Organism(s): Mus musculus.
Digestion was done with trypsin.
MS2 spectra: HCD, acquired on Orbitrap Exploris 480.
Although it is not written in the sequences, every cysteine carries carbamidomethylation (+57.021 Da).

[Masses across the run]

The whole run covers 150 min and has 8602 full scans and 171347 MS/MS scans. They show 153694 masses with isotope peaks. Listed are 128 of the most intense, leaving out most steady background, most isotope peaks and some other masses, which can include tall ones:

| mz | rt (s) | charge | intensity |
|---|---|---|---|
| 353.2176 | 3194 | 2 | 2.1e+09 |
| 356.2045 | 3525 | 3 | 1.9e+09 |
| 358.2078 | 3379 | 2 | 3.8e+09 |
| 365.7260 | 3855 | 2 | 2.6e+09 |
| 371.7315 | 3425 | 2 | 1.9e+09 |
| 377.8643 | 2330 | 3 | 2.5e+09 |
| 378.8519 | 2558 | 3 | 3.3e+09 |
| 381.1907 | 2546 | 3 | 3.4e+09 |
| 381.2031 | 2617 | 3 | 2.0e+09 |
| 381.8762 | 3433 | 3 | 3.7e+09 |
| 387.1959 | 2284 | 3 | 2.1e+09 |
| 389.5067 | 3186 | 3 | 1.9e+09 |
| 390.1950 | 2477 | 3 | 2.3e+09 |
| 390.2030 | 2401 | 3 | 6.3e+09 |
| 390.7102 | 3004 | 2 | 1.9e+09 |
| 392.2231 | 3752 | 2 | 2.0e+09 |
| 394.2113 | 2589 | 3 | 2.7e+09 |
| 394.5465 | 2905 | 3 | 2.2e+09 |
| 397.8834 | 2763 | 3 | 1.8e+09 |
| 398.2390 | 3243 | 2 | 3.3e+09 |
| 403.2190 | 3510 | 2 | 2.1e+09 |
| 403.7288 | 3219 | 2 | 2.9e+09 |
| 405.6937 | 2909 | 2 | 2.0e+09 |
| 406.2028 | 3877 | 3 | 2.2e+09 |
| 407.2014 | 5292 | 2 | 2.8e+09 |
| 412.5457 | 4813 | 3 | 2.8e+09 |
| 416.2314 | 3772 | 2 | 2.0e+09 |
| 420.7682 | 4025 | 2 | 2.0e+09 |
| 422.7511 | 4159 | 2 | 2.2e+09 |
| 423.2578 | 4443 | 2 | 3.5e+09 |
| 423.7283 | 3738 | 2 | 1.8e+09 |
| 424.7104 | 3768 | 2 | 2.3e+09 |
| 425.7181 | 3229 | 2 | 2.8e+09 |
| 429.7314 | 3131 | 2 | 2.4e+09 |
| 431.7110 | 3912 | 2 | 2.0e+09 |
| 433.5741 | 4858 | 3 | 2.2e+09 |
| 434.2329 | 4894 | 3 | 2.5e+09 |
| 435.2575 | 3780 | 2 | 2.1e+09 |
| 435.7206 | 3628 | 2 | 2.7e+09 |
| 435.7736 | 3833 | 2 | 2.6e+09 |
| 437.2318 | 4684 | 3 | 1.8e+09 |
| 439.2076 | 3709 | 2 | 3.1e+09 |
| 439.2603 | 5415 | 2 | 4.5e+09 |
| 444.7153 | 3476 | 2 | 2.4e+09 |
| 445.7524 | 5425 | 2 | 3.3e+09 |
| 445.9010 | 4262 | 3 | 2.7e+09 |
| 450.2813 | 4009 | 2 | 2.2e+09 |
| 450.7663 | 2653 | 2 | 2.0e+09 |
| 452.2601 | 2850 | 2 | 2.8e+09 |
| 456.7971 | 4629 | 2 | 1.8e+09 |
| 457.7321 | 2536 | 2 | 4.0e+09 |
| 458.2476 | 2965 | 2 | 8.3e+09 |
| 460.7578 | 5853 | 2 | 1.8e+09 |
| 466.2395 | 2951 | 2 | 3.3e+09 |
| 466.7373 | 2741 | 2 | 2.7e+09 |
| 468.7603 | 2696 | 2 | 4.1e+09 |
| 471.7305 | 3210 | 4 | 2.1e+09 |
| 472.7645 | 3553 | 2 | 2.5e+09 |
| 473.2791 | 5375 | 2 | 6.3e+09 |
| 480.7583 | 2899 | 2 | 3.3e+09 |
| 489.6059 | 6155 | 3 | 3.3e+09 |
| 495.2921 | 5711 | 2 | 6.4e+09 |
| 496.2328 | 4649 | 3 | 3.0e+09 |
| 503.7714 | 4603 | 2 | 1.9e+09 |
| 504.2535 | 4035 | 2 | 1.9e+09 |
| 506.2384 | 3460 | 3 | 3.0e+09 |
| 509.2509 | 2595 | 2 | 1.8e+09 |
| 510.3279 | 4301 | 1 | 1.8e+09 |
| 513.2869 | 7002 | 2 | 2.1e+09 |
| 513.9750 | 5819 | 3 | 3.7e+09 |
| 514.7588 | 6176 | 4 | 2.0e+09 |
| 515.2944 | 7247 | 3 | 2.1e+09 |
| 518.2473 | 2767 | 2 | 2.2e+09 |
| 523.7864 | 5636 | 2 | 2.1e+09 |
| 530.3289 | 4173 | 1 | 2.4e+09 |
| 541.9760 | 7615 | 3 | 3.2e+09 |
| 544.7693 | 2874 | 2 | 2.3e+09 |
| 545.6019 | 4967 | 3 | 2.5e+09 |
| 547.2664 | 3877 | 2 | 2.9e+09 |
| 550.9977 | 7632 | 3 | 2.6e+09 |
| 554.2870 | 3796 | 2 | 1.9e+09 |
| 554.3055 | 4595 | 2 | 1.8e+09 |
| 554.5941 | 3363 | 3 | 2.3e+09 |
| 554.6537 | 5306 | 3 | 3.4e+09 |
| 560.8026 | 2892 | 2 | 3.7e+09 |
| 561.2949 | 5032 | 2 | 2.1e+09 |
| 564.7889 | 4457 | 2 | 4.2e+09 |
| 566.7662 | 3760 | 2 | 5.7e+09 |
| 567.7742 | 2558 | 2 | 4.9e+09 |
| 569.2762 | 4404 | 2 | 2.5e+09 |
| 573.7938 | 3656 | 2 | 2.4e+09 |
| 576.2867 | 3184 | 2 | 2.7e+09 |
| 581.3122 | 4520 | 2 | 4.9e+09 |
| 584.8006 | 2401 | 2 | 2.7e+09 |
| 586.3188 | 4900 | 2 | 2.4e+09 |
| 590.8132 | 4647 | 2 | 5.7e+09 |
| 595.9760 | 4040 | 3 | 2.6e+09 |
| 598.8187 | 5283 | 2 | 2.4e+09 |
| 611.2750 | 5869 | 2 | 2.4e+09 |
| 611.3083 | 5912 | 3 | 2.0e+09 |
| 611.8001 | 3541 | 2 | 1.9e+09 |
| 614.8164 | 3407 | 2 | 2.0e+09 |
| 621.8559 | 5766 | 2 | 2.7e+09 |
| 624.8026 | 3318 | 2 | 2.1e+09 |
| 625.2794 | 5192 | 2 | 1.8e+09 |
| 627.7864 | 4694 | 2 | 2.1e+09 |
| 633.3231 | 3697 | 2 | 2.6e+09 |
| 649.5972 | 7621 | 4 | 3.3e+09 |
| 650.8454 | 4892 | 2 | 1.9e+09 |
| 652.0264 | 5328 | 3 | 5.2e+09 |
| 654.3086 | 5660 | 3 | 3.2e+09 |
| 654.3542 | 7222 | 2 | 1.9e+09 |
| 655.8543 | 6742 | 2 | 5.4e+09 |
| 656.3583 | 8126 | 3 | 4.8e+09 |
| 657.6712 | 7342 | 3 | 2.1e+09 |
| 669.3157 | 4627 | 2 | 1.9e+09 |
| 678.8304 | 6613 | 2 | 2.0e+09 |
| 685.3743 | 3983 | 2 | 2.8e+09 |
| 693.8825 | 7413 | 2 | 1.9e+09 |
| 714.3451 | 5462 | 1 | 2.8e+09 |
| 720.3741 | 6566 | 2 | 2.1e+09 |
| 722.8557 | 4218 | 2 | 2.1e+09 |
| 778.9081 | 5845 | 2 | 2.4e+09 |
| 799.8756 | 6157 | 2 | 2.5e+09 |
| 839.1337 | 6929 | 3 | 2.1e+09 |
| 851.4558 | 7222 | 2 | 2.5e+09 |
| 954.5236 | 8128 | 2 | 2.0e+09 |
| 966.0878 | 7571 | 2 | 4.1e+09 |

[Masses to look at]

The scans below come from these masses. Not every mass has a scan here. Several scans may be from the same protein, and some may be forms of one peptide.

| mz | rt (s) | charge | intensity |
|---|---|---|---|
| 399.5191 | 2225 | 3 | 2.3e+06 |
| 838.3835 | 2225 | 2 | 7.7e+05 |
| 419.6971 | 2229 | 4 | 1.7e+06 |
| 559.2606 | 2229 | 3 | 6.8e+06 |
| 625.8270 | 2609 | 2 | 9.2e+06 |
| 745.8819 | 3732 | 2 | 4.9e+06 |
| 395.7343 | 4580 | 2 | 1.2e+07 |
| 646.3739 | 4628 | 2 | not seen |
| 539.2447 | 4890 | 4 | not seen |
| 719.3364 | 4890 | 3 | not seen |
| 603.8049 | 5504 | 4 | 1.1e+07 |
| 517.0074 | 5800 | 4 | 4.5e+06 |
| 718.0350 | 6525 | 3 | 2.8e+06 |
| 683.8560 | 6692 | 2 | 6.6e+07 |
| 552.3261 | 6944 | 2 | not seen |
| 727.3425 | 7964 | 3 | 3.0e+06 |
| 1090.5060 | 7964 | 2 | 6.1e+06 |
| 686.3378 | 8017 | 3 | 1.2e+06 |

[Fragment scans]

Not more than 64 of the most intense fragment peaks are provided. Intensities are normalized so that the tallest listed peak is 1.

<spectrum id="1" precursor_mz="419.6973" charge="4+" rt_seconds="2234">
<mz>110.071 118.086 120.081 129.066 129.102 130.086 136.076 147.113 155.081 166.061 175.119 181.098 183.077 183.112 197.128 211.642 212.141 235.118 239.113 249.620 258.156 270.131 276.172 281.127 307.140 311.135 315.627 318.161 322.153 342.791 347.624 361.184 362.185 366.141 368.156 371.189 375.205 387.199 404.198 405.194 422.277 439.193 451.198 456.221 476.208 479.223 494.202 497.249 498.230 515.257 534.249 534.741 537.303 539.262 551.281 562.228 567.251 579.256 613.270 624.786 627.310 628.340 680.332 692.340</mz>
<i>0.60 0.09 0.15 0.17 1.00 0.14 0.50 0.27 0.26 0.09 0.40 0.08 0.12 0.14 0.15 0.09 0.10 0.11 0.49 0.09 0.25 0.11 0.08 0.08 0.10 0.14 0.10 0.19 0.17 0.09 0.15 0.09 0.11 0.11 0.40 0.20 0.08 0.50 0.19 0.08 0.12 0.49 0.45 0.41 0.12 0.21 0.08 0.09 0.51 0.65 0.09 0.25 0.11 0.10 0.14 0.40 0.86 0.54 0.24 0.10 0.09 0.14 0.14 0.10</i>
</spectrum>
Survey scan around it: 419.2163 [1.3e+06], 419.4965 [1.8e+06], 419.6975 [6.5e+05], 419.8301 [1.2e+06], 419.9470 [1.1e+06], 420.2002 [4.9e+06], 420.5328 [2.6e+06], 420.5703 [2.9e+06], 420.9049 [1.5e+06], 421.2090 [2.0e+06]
Sequence: EAQVYQSEKHDADR, 0.99
Source protein: Centrosomal protein of 170 kDa (Cep170, Q6A065)
Marked peaks:
  110.071 immonium H
  136.076 immonium Y
  175.119 y1
  181.098 y3++
  183.077 b2-H2O
  307.140 y5++
  311.135 b3-H2O
  361.184 y3
  362.185 y6-H2O++
  371.189 y6++
  476.208 y4
  479.223 y8++
  534.249 y9-H2O++
  534.741 y9-NH3++
  613.270 y5
  624.786 y10++
Probably mixed in: THEAQIQEM[Oxidation]R [z=3] - b2 239.113, y2 322.153, b3 368.156, b4 439.193, y3 451.198, b5 567.251, y4 579.256, y5 692.340

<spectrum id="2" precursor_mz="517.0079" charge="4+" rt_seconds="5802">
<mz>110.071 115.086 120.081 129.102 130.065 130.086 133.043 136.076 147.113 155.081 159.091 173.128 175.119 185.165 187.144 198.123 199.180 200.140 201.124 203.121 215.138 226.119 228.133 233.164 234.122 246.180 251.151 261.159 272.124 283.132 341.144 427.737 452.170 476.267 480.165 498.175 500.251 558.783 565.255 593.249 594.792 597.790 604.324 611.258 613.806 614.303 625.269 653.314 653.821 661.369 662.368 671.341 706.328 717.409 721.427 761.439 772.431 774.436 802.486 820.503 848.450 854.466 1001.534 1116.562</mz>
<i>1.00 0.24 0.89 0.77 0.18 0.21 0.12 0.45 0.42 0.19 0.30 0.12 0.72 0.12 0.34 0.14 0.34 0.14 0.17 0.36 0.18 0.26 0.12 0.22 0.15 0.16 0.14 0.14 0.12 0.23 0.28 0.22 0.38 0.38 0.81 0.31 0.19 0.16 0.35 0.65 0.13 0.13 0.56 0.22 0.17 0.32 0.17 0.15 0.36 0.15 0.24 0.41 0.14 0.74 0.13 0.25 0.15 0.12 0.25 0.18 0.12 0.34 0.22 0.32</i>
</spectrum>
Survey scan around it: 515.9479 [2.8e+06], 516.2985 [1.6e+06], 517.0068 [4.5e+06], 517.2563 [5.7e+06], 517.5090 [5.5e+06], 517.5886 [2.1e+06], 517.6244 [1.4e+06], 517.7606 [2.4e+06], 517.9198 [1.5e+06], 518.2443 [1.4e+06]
Sequence: EACHIIPQDFHLQAMVR, 0.99
Source protein: Chromodomain-helicase-DNA-binding protein 8 (Chd8, Q09XV5)
Marked peaks:
  110.071 immonium H
  120.081 immonium F
  133.043 immonium C(cam)
  175.119 y1
  198.123 int(PQ-CO)
  226.119 int(PQ)
  251.151 int(HI)
  341.144 int(PQD)
  427.737 y7++
  476.267 y4
  480.165 b4-H2O
  498.175 b4
  558.783 y9++
  593.249 b5-H2O
  604.324 y5
  611.258 b5
  613.806 y10-H2O++
  614.303 y10-NH3++
  625.269 int(PQDFH)
  671.341 y11++
  706.328 b6-H2O
  717.409 y6
  854.466 y7
  1001.534 y8
  1116.562 y9

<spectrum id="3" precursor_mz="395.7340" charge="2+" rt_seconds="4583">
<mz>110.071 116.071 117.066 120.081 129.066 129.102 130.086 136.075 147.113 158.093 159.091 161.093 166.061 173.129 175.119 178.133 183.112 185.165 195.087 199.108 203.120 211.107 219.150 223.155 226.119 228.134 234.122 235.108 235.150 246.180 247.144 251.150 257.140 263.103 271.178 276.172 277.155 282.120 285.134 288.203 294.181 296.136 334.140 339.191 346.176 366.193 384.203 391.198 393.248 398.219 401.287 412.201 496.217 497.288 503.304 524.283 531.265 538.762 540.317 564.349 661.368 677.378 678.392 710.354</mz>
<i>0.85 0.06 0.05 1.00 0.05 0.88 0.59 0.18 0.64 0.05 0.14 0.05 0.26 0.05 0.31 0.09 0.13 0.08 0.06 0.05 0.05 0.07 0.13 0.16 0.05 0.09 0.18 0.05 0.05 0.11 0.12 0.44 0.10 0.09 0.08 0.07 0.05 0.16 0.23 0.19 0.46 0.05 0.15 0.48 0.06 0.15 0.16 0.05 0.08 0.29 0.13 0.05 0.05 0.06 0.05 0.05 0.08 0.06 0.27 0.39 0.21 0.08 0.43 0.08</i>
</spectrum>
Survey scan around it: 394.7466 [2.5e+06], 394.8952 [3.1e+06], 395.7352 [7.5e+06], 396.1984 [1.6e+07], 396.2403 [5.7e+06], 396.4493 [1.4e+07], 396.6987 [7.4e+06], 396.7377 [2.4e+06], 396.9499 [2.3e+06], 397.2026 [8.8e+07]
Sequence: no peptide assigned

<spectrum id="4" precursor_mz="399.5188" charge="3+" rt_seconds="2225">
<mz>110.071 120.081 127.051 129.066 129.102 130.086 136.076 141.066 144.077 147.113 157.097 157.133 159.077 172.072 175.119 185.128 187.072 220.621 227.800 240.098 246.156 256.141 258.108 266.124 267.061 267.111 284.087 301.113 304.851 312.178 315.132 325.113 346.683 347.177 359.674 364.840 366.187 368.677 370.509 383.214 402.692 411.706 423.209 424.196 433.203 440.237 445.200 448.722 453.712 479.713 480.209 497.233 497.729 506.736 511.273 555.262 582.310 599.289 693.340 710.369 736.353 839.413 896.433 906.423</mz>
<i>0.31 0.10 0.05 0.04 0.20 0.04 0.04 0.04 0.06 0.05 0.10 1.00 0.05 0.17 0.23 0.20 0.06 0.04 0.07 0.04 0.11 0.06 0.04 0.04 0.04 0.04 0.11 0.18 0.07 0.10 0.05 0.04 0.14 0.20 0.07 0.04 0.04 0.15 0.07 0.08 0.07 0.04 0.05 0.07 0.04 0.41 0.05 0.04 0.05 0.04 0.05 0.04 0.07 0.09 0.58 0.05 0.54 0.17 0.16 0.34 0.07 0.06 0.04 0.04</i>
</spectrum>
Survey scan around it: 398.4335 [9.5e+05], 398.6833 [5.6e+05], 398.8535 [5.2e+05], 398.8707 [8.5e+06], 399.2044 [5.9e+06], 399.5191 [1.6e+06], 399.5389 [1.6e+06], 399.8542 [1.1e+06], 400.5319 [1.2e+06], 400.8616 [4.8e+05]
Sequence: SPFEHSAEHR, 0.99
Source protein: Chromodomain-helicase-DNA-binding protein 1 (Chd1, P40201)
Marked peaks:
  110.071 immonium H
  120.081 immonium F
  157.097 a2
  175.119 y1
  312.178 y2
  359.674 y6-H2O++
  368.677 y6++
  370.509 y9+++
  423.209 y3-H2O
  424.196 y3-NH3
  433.203 y7++
  497.729 y8-H2O++
  506.736 y8++
  555.262 y9++
  599.289 y5
  736.353 y6
Probably mixed in: ALNGEQAAGHAR [z=3] - b2 185.128, y2 246.156, y3 383.214, y4 440.237, y5 511.273, y6 582.310, y7 710.369, y8 839.413, y9 896.433

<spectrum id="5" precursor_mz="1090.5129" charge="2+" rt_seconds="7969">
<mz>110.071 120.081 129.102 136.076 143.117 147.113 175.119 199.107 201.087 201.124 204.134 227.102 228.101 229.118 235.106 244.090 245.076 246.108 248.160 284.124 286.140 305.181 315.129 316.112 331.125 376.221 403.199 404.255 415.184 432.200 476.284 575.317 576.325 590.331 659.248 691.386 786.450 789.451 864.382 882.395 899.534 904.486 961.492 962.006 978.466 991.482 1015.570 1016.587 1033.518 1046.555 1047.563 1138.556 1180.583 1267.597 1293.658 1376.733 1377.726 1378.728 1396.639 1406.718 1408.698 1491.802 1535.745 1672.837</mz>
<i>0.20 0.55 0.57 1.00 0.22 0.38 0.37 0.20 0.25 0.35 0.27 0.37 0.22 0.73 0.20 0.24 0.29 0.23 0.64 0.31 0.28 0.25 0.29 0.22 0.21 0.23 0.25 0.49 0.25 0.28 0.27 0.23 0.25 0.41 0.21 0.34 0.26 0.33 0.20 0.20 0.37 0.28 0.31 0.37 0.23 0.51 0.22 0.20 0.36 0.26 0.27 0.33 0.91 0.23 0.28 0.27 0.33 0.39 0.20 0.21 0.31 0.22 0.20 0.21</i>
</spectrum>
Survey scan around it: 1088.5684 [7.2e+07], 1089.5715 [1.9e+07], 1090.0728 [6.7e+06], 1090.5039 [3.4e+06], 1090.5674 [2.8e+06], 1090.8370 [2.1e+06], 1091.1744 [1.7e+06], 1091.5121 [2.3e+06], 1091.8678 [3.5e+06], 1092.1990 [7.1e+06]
Sequence: VELDADEDIFEDALETISR, 0.99
Source protein: Tetratricopeptide repeat protein 39B (Ttc39b, Q8BYY4)
Marked peaks:
  120.081 immonium F
  175.119 y1
  201.124 a2
  229.118 b2
  316.112 int(ADE)
  415.184 int(LDAD)
  476.284 y4
  789.451 y7
  904.486 y8
  1033.518 y9
  1180.583 y10
  1293.658 y11
  1408.698 y12
Probably mixed in: SGTIFDNFLITNDEAYAEEFGNETWGVTK [z=3] - y1 147.113, b3 246.108, y2 248.160, y5 590.331, b8 882.395, y9 991.482, y10 1138.556, y11 1267.597, y12 1396.639

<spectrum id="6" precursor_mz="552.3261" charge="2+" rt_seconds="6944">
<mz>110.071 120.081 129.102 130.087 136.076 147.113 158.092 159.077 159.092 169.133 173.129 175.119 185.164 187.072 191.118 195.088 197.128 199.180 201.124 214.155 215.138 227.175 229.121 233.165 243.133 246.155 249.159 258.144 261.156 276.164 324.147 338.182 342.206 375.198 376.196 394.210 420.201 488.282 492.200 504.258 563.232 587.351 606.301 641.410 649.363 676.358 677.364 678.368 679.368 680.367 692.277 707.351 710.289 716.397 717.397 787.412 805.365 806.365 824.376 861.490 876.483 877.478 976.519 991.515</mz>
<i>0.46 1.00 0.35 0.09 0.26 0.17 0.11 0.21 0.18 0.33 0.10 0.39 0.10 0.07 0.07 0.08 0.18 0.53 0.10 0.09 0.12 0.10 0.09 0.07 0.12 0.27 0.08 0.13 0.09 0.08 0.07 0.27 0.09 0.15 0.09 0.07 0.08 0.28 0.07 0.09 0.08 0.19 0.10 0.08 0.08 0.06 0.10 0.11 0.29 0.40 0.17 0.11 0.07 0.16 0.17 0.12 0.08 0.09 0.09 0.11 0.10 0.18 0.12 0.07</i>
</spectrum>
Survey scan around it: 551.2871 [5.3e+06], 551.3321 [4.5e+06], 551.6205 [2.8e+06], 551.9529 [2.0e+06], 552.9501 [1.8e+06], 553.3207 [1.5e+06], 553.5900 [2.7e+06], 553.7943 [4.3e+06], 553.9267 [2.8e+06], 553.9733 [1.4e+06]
Sequence: ILDLFQLNK, 0.99
Source protein: Lysine-specific demethylase 5B (Kdm5b, Q80Y84)
Marked peaks:
  120.081 immonium F
  129.102 y1-H2O
  130.087 y1-NH3
  147.113 y1
  199.180 a2
  227.175 b2
  261.156 y2
  342.206 b3
  649.363 y5
  877.478 y7
Probably mixed in: EWGHAELLEVLEAR [z=3] - y1 175.119, y2 246.155, y3 375.198, y4 488.282, y5 587.351, b6 710.289, y6 716.397

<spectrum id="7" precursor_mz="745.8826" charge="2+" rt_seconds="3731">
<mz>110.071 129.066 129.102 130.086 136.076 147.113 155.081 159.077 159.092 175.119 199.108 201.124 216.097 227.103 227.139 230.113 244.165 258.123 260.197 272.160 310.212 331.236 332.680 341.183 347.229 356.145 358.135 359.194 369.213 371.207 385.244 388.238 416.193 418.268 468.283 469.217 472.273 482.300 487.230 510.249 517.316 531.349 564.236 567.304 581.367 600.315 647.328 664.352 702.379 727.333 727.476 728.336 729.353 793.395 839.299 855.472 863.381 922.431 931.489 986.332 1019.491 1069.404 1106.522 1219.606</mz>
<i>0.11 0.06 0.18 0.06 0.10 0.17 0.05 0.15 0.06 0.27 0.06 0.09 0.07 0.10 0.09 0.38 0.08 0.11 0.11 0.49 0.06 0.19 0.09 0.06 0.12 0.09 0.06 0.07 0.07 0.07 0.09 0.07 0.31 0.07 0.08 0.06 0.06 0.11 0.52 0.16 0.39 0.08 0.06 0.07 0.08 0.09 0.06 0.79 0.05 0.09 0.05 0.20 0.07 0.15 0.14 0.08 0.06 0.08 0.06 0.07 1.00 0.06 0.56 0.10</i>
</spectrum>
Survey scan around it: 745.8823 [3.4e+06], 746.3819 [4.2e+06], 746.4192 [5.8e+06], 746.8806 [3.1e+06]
Sequence: SALLSPEEPPASHR, 0.99
Source protein: Endoplasmic reticulum transmembrane helix translocase (Atp13a1, Q9EPE9)
Marked peaks:
  110.071 immonium H
  159.077 b2
  175.119 y1
  199.108 int(PE-CO)
  201.124 int(LS)
  227.103 int(PE)
  244.165 a3
  272.160 b3
  356.145 int(PEE)
  385.244 b4
  472.273 b5
  510.249 y9++
  567.304 y5
  647.328 y6-NH3
  664.352 y6
  793.395 y7
  922.431 y8
  1019.491 y9
  1106.522 y10
  1219.606 y11

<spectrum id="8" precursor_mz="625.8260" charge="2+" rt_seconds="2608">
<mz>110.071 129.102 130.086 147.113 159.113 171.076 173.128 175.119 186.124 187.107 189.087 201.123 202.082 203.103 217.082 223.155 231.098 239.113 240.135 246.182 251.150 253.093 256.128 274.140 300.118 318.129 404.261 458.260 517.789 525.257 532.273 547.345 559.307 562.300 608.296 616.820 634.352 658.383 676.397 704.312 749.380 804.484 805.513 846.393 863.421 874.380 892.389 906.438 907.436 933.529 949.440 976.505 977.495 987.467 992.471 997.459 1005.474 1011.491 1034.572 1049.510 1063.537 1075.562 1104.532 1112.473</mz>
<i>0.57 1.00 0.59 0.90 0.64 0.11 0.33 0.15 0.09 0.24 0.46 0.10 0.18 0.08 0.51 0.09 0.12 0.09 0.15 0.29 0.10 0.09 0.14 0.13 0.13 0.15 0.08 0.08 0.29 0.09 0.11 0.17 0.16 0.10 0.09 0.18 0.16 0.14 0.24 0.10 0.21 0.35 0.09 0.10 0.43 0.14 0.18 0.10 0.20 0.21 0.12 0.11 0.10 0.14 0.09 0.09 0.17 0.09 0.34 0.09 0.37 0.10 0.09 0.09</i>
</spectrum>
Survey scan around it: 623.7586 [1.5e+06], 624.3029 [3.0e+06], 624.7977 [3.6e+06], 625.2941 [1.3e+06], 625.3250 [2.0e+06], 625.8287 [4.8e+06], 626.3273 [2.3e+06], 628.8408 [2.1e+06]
Sequence: SETEKETSLVK, 0.99
Source protein: Centrosomal protein of 170 kDa (Cep170, Q6A065)
Marked peaks:
  129.102 y1-H2O
  130.086 y1-NH3
  147.113 y1
  173.128 int(SL-CO)
  189.087 a2
  201.123 int(SL)
  203.103 int(ET-CO)
  217.082 b2
  231.098 int(ET)
  246.182 y2
  300.118 b3-H2O
  318.129 b3
  458.260 y8-H2O++
  517.789 y9++
  547.345 y5
  616.820 p-H2O++
  658.383 y6-H2O
  704.312 b6
  804.484 y7
  874.380 b8-H2O
  892.389 b8
  933.529 y8
  987.467 b9-H2O
  1005.474 b9
  1034.572 y9
  1104.532 b10

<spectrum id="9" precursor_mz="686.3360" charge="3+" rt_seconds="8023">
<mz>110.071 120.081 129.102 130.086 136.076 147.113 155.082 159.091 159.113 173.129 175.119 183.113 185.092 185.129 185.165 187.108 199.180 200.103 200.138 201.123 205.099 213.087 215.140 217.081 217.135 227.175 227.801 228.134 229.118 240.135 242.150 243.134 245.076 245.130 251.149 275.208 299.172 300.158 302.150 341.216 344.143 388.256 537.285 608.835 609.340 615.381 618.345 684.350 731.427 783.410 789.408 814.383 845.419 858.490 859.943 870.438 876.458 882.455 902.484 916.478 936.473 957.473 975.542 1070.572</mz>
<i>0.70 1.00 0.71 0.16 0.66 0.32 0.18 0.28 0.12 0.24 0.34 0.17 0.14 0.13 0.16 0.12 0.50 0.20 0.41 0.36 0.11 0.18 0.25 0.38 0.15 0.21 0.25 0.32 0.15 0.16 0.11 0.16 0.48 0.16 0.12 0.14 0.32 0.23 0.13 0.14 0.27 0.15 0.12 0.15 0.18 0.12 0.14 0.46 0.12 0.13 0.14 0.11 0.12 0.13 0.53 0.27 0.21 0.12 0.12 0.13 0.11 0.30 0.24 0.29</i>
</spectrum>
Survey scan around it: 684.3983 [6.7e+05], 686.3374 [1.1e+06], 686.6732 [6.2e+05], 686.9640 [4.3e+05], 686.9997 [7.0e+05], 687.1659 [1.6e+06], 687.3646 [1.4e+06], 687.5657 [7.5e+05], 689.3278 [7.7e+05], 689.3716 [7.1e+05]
Sequence: DEVMGDNLLLSSVFQFSR, 0.99
Source protein: Centrosomal protein of 170 kDa (Cep170, Q6A065)
Marked peaks:
  120.081 immonium F
  175.119 y1
  217.081 a2
  245.076 b2
  341.216 int(NLL)
  344.143 b3
  537.285 y4
  684.350 y5
  783.410 y6
  870.438 y7
  957.473 y8
  1070.572 y9

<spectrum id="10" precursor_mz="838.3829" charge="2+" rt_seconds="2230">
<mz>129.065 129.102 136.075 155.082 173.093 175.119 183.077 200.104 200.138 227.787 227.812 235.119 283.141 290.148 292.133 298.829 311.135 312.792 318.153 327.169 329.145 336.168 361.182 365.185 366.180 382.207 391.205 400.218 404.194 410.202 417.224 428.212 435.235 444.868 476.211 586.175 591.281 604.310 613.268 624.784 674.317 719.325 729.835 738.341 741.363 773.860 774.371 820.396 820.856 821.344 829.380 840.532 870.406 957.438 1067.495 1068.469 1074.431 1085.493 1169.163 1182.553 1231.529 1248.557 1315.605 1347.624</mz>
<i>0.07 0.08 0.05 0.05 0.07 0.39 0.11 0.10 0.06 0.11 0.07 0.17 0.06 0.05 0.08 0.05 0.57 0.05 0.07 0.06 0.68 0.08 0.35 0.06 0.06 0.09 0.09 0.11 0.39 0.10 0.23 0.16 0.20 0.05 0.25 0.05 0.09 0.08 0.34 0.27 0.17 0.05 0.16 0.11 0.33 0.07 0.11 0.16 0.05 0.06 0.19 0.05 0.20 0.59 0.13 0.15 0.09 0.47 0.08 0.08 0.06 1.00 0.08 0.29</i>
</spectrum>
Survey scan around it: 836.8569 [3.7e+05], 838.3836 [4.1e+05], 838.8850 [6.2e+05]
The same neutral mass as scan 1, in a different charge state and at about the same time. Shared peaks include scan 1's y1, y3, y4, y5 and y10++.
Sequence: EAQVYQSEKHDADR, 0.99
Source protein: Centrosomal protein of 170 kDa (Cep170, Q6A065)
Marked peaks:
  136.075 immonium Y
  173.093 a2
  175.119 y1
  183.077 b2-H2O
  200.104 int(AQ)
  290.148 y2
  311.135 b3-H2O
  329.145 b3
  361.182 y3
  400.218 a4
  410.202 b4-H2O
  428.212 b4
  476.211 y4
  591.281 b5
  613.268 y5
  624.784 y10++
  674.317 y11++
  719.325 b6
  729.835 y12-NH3++
  738.341 y12++
  741.363 y6
  773.860 y13++
  829.380 p-H2O++
  870.406 y7
  957.438 y8
  1067.495 y9-H2O
  1068.469 y9-NH3
  1085.493 y9
  1182.553 b10-H2O
  1231.529 y10-NH3
  1248.557 y10
  1315.605 b11
  1347.624 y11

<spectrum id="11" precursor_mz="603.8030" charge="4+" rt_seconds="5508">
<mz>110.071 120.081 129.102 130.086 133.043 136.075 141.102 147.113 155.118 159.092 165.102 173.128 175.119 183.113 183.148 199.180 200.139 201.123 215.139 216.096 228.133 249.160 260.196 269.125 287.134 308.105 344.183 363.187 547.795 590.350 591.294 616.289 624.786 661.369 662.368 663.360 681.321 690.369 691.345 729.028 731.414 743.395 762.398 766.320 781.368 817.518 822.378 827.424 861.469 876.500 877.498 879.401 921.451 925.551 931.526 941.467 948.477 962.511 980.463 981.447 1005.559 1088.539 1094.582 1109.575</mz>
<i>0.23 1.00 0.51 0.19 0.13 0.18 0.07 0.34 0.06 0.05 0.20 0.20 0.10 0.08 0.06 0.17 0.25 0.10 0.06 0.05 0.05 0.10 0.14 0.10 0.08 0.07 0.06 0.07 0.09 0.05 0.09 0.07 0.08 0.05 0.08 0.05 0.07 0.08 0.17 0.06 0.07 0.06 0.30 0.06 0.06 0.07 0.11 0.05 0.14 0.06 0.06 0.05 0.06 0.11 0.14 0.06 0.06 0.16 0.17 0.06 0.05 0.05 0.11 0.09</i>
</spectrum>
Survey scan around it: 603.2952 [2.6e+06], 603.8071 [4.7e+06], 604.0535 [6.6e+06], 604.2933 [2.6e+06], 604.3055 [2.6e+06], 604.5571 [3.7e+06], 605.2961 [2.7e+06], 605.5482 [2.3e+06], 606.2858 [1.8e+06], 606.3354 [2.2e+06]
Sequence: NLERPLQAELCFNHVVESEK, 0.99
Source protein: Tetratricopeptide repeat protein 39B (Ttc39b, Q8BYY4)
Marked peaks:
  110.071 immonium H
  120.081 immonium F
  129.102 y1-H2O
  130.086 y1-NH3
  133.043 immonium C(cam)
  147.113 y1
  200.139 a2
  228.133 b2
  363.187 y3
  591.294 y5
  624.786 y10++
  690.369 y6
  729.028 y18+++
  781.368 y13++
  827.424 y7
  941.467 y8
  1088.539 y9

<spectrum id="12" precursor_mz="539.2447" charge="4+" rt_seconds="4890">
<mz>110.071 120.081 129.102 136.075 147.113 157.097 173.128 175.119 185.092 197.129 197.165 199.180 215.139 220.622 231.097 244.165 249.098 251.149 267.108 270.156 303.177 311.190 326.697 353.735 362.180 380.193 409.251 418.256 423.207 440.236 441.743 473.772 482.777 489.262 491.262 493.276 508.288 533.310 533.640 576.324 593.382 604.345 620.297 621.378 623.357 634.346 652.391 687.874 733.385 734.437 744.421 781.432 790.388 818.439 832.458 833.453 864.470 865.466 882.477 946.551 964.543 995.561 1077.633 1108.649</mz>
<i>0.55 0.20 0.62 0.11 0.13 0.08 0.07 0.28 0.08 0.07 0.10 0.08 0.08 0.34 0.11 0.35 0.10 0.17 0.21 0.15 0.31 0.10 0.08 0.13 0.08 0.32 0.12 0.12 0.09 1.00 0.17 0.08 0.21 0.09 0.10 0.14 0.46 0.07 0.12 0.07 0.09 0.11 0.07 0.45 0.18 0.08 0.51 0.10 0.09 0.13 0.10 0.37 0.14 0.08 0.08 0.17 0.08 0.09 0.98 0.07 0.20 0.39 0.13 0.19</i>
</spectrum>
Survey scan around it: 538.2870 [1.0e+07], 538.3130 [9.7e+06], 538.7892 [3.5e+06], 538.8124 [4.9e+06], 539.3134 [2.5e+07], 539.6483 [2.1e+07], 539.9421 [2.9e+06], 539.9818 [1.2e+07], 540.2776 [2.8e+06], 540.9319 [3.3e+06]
Sequence: SPSDMATSGFHFVPCETKR, 0.60
Source protein: Tetratricopeptide repeat protein 39B (Ttc39b, Q8BYY4), if the peptide is right
Marked peaks:
  110.071 immonium H
  120.081 immonium F
  157.097 a2
  175.119 y1
  185.092 b2
  533.310 y4
  790.388 y6
Probably mixed in: KLEHLITELVHQR [z=3] - y2 303.177, y3 440.236, b4 508.288, y5 652.391, y6 781.432, y7 882.477, b8 964.543, y8 995.561, b9 1077.633, y9 1108.649

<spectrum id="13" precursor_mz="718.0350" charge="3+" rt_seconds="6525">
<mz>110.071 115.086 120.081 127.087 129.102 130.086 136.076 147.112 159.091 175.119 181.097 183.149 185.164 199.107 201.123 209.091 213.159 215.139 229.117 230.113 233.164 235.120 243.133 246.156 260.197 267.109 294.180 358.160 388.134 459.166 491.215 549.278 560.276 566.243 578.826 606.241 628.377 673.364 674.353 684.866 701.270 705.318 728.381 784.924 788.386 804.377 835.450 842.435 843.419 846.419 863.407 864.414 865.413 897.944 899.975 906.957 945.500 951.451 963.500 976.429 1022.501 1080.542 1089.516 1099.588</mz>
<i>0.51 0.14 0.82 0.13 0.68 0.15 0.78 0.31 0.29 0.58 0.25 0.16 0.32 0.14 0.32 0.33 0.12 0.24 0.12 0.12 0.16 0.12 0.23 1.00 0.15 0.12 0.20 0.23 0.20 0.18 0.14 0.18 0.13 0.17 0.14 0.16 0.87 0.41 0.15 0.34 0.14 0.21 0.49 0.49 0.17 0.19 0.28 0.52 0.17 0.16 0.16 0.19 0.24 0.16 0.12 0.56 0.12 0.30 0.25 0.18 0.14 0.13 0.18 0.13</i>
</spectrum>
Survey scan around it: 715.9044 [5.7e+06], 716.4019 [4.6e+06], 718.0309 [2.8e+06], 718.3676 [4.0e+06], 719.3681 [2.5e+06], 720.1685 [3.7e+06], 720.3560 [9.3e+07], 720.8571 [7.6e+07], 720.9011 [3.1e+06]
Sequence: EPIEDLSPDRVLDLQADAR, 0.99
Source protein: Endoplasmic reticulum transmembrane helix translocase (Atp13a1, Q9EPE9)
Marked peaks:
  175.119 y1
  181.097 y3++
  199.107 a2
  209.091 b2-H2O
  246.156 y2
  358.160 int(IED)
  560.276 y5
  566.243 b5-H2O
  578.826 y10++
  673.364 y6
  684.866 y12++
  728.381 y13++
  784.924 y14++
  788.386 y7
  842.435 y15++
  863.407 b8-H2O
  906.957 y16++
  963.500 y17++

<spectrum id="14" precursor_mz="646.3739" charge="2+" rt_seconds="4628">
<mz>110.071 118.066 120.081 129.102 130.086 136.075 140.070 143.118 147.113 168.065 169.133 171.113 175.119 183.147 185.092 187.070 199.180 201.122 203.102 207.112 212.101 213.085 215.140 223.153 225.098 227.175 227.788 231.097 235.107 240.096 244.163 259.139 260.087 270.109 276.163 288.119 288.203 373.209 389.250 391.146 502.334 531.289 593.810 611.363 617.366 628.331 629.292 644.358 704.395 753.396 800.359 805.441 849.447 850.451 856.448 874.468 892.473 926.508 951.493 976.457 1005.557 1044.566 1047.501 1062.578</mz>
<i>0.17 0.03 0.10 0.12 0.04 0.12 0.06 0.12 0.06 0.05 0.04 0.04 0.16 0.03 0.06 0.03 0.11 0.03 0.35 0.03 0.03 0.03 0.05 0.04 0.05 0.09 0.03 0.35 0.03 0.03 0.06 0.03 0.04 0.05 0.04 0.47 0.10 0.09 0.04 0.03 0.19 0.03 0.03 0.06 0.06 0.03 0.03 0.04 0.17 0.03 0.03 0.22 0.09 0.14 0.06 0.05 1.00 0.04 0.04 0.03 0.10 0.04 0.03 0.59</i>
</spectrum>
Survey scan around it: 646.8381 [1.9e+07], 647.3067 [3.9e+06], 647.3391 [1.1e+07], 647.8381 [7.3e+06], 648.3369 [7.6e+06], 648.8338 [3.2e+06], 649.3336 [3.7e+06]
Sequence: not identified
Part of the spectrum fits: TEGISTSDIITR [z=2] - y1 175.119, b2 231.097, b3 288.119, y3 389.250, y4 502.334, y5 617.366, y6 704.395, y7 805.441, y8 892.473, y9 1005.557, y10 1062.578

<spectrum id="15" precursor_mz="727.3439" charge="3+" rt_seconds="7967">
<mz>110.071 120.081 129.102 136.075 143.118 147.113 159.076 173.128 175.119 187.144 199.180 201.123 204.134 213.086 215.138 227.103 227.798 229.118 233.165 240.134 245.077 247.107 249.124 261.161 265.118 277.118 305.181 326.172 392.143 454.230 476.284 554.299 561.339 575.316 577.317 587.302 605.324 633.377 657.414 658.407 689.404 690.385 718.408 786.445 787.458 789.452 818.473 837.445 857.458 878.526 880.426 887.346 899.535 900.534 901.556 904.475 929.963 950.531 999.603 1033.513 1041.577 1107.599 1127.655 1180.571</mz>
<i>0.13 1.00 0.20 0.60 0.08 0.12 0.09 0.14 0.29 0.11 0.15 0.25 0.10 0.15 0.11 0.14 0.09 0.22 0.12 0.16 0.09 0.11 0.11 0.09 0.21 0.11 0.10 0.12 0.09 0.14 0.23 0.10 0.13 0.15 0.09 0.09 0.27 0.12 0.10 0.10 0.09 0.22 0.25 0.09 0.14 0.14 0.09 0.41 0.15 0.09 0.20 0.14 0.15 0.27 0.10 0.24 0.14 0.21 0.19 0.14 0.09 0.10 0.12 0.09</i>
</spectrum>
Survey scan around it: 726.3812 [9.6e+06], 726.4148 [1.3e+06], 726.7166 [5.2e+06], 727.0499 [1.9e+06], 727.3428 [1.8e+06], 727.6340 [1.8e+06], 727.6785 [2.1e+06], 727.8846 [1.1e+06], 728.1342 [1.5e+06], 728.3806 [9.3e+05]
The same neutral mass as scan 5, in a different charge state and at about the same time. Shared peaks include scan 5's b2, y1, y4, y7, y8, y9 and y10.
Sequence: VELDADEDIFEDALETISR, 0.99
Source protein: Tetratricopeptide repeat protein 39B (Ttc39b, Q8BYY4)
Marked peaks:
  120.081 immonium F
  175.119 y1
  201.123 a2
  229.118 b2
  392.143 int(FED)
  476.284 y4
  605.324 y5
  718.408 y6
  789.452 y7
  904.475 y8
  1033.513 y9
  1180.571 y10

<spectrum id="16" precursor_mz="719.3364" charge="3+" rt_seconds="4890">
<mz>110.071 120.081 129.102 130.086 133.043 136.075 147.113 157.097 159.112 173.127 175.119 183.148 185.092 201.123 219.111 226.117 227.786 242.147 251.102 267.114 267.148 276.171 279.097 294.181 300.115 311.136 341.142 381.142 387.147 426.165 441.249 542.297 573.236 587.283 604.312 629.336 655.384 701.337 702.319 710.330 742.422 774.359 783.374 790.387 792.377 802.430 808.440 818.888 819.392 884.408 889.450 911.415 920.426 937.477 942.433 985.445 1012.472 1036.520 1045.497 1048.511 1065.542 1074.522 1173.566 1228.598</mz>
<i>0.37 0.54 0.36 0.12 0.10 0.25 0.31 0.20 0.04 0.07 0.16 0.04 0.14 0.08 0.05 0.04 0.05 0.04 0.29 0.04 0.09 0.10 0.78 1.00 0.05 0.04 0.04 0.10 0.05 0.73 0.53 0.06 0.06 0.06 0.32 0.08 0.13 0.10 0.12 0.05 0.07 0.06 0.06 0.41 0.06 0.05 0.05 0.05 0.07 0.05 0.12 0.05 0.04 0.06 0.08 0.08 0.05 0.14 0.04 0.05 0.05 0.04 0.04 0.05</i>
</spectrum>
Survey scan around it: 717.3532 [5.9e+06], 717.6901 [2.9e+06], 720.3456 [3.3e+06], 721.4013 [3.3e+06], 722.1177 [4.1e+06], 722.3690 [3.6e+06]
Sequence: SPSDMATSGFHFVPCETKR via the M+2 peak, 0.90
Source protein: Tetratricopeptide repeat protein 39B (Ttc39b, Q8BYY4)
Marked peaks:
  110.071 immonium H
  120.081 immonium F
  133.043 immonium C(cam)
  157.097 a2
  175.119 y1
  185.092 b2
  300.115 int(PSD)
  387.147 b4
  587.283 y9++
  774.359 y13-H2O++
  783.374 y13++
  790.387 y6
  818.888 y14++
  819.392 y14++ 13C
  884.408 y15++
  889.450 y7
  985.445 y17++
  1036.520 y8
  1173.566 y9

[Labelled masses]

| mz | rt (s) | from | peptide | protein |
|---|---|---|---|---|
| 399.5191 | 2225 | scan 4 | SPFEHSAEHR | Chd1 |
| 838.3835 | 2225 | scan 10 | EAQVYQSEKHDADR | Cep170 |
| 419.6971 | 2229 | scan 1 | EAQVYQSEKHDADR | Cep170 |
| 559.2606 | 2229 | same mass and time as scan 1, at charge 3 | EAQVYQSEKHDADR | Cep170 |
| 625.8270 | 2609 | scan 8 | SETEKETSLVK | Cep170 |
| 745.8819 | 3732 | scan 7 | SALLSPEEPPASHR | Atp13a1 |
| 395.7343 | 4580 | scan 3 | not assigned | - |
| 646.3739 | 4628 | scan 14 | not assigned | - |
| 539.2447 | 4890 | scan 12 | SPSDMATSGFHFVPCETKR (uncertain) | Ttc39b, if the peptide is right |
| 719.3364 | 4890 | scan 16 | SPSDMATSGFHFVPCETKR via the M+2 peak | Ttc39b |
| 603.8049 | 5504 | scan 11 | NLERPLQAELCFNHVVESEK | Ttc39b |
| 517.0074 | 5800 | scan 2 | EACHIIPQDFHLQAMVR | Chd8 |
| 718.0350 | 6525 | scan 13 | EPIEDLSPDRVLDLQADAR | Atp13a1 |
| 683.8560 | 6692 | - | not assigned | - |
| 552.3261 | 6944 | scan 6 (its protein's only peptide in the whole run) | ILDLFQLNK | Kdm5b (rests on one peptide) |
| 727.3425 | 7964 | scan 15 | VELDADEDIFEDALETISR | Ttc39b |
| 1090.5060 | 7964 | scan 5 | VELDADEDIFEDALETISR | Ttc39b |
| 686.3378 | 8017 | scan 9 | DEVMGDNLLLSSVFQFSR | Cep170 |

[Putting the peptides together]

- Scans 1, 8, 9 and 10: 3 peptides of Centrosomal protein of 170 kDa (Cep170, Q6A065). These scans cover residues 676-689, 724-734 and 1409-1426 of its 1588 residues.
- Scans 5, 11, 15 and 16: 3 peptides of Tetratricopeptide repeat protein 39B (Ttc39b, Q8BYY4). These scans cover residues 8-45 and 532-551 of its 617 residues. Scan 12 may belong here too.
- Scans 7 and 13: 2 peptides of Endoplasmic reticulum transmembrane helix translocase (Atp13a1, Q9EPE9). These scans cover residues 359-377 and 914-927 of its 1200 residues.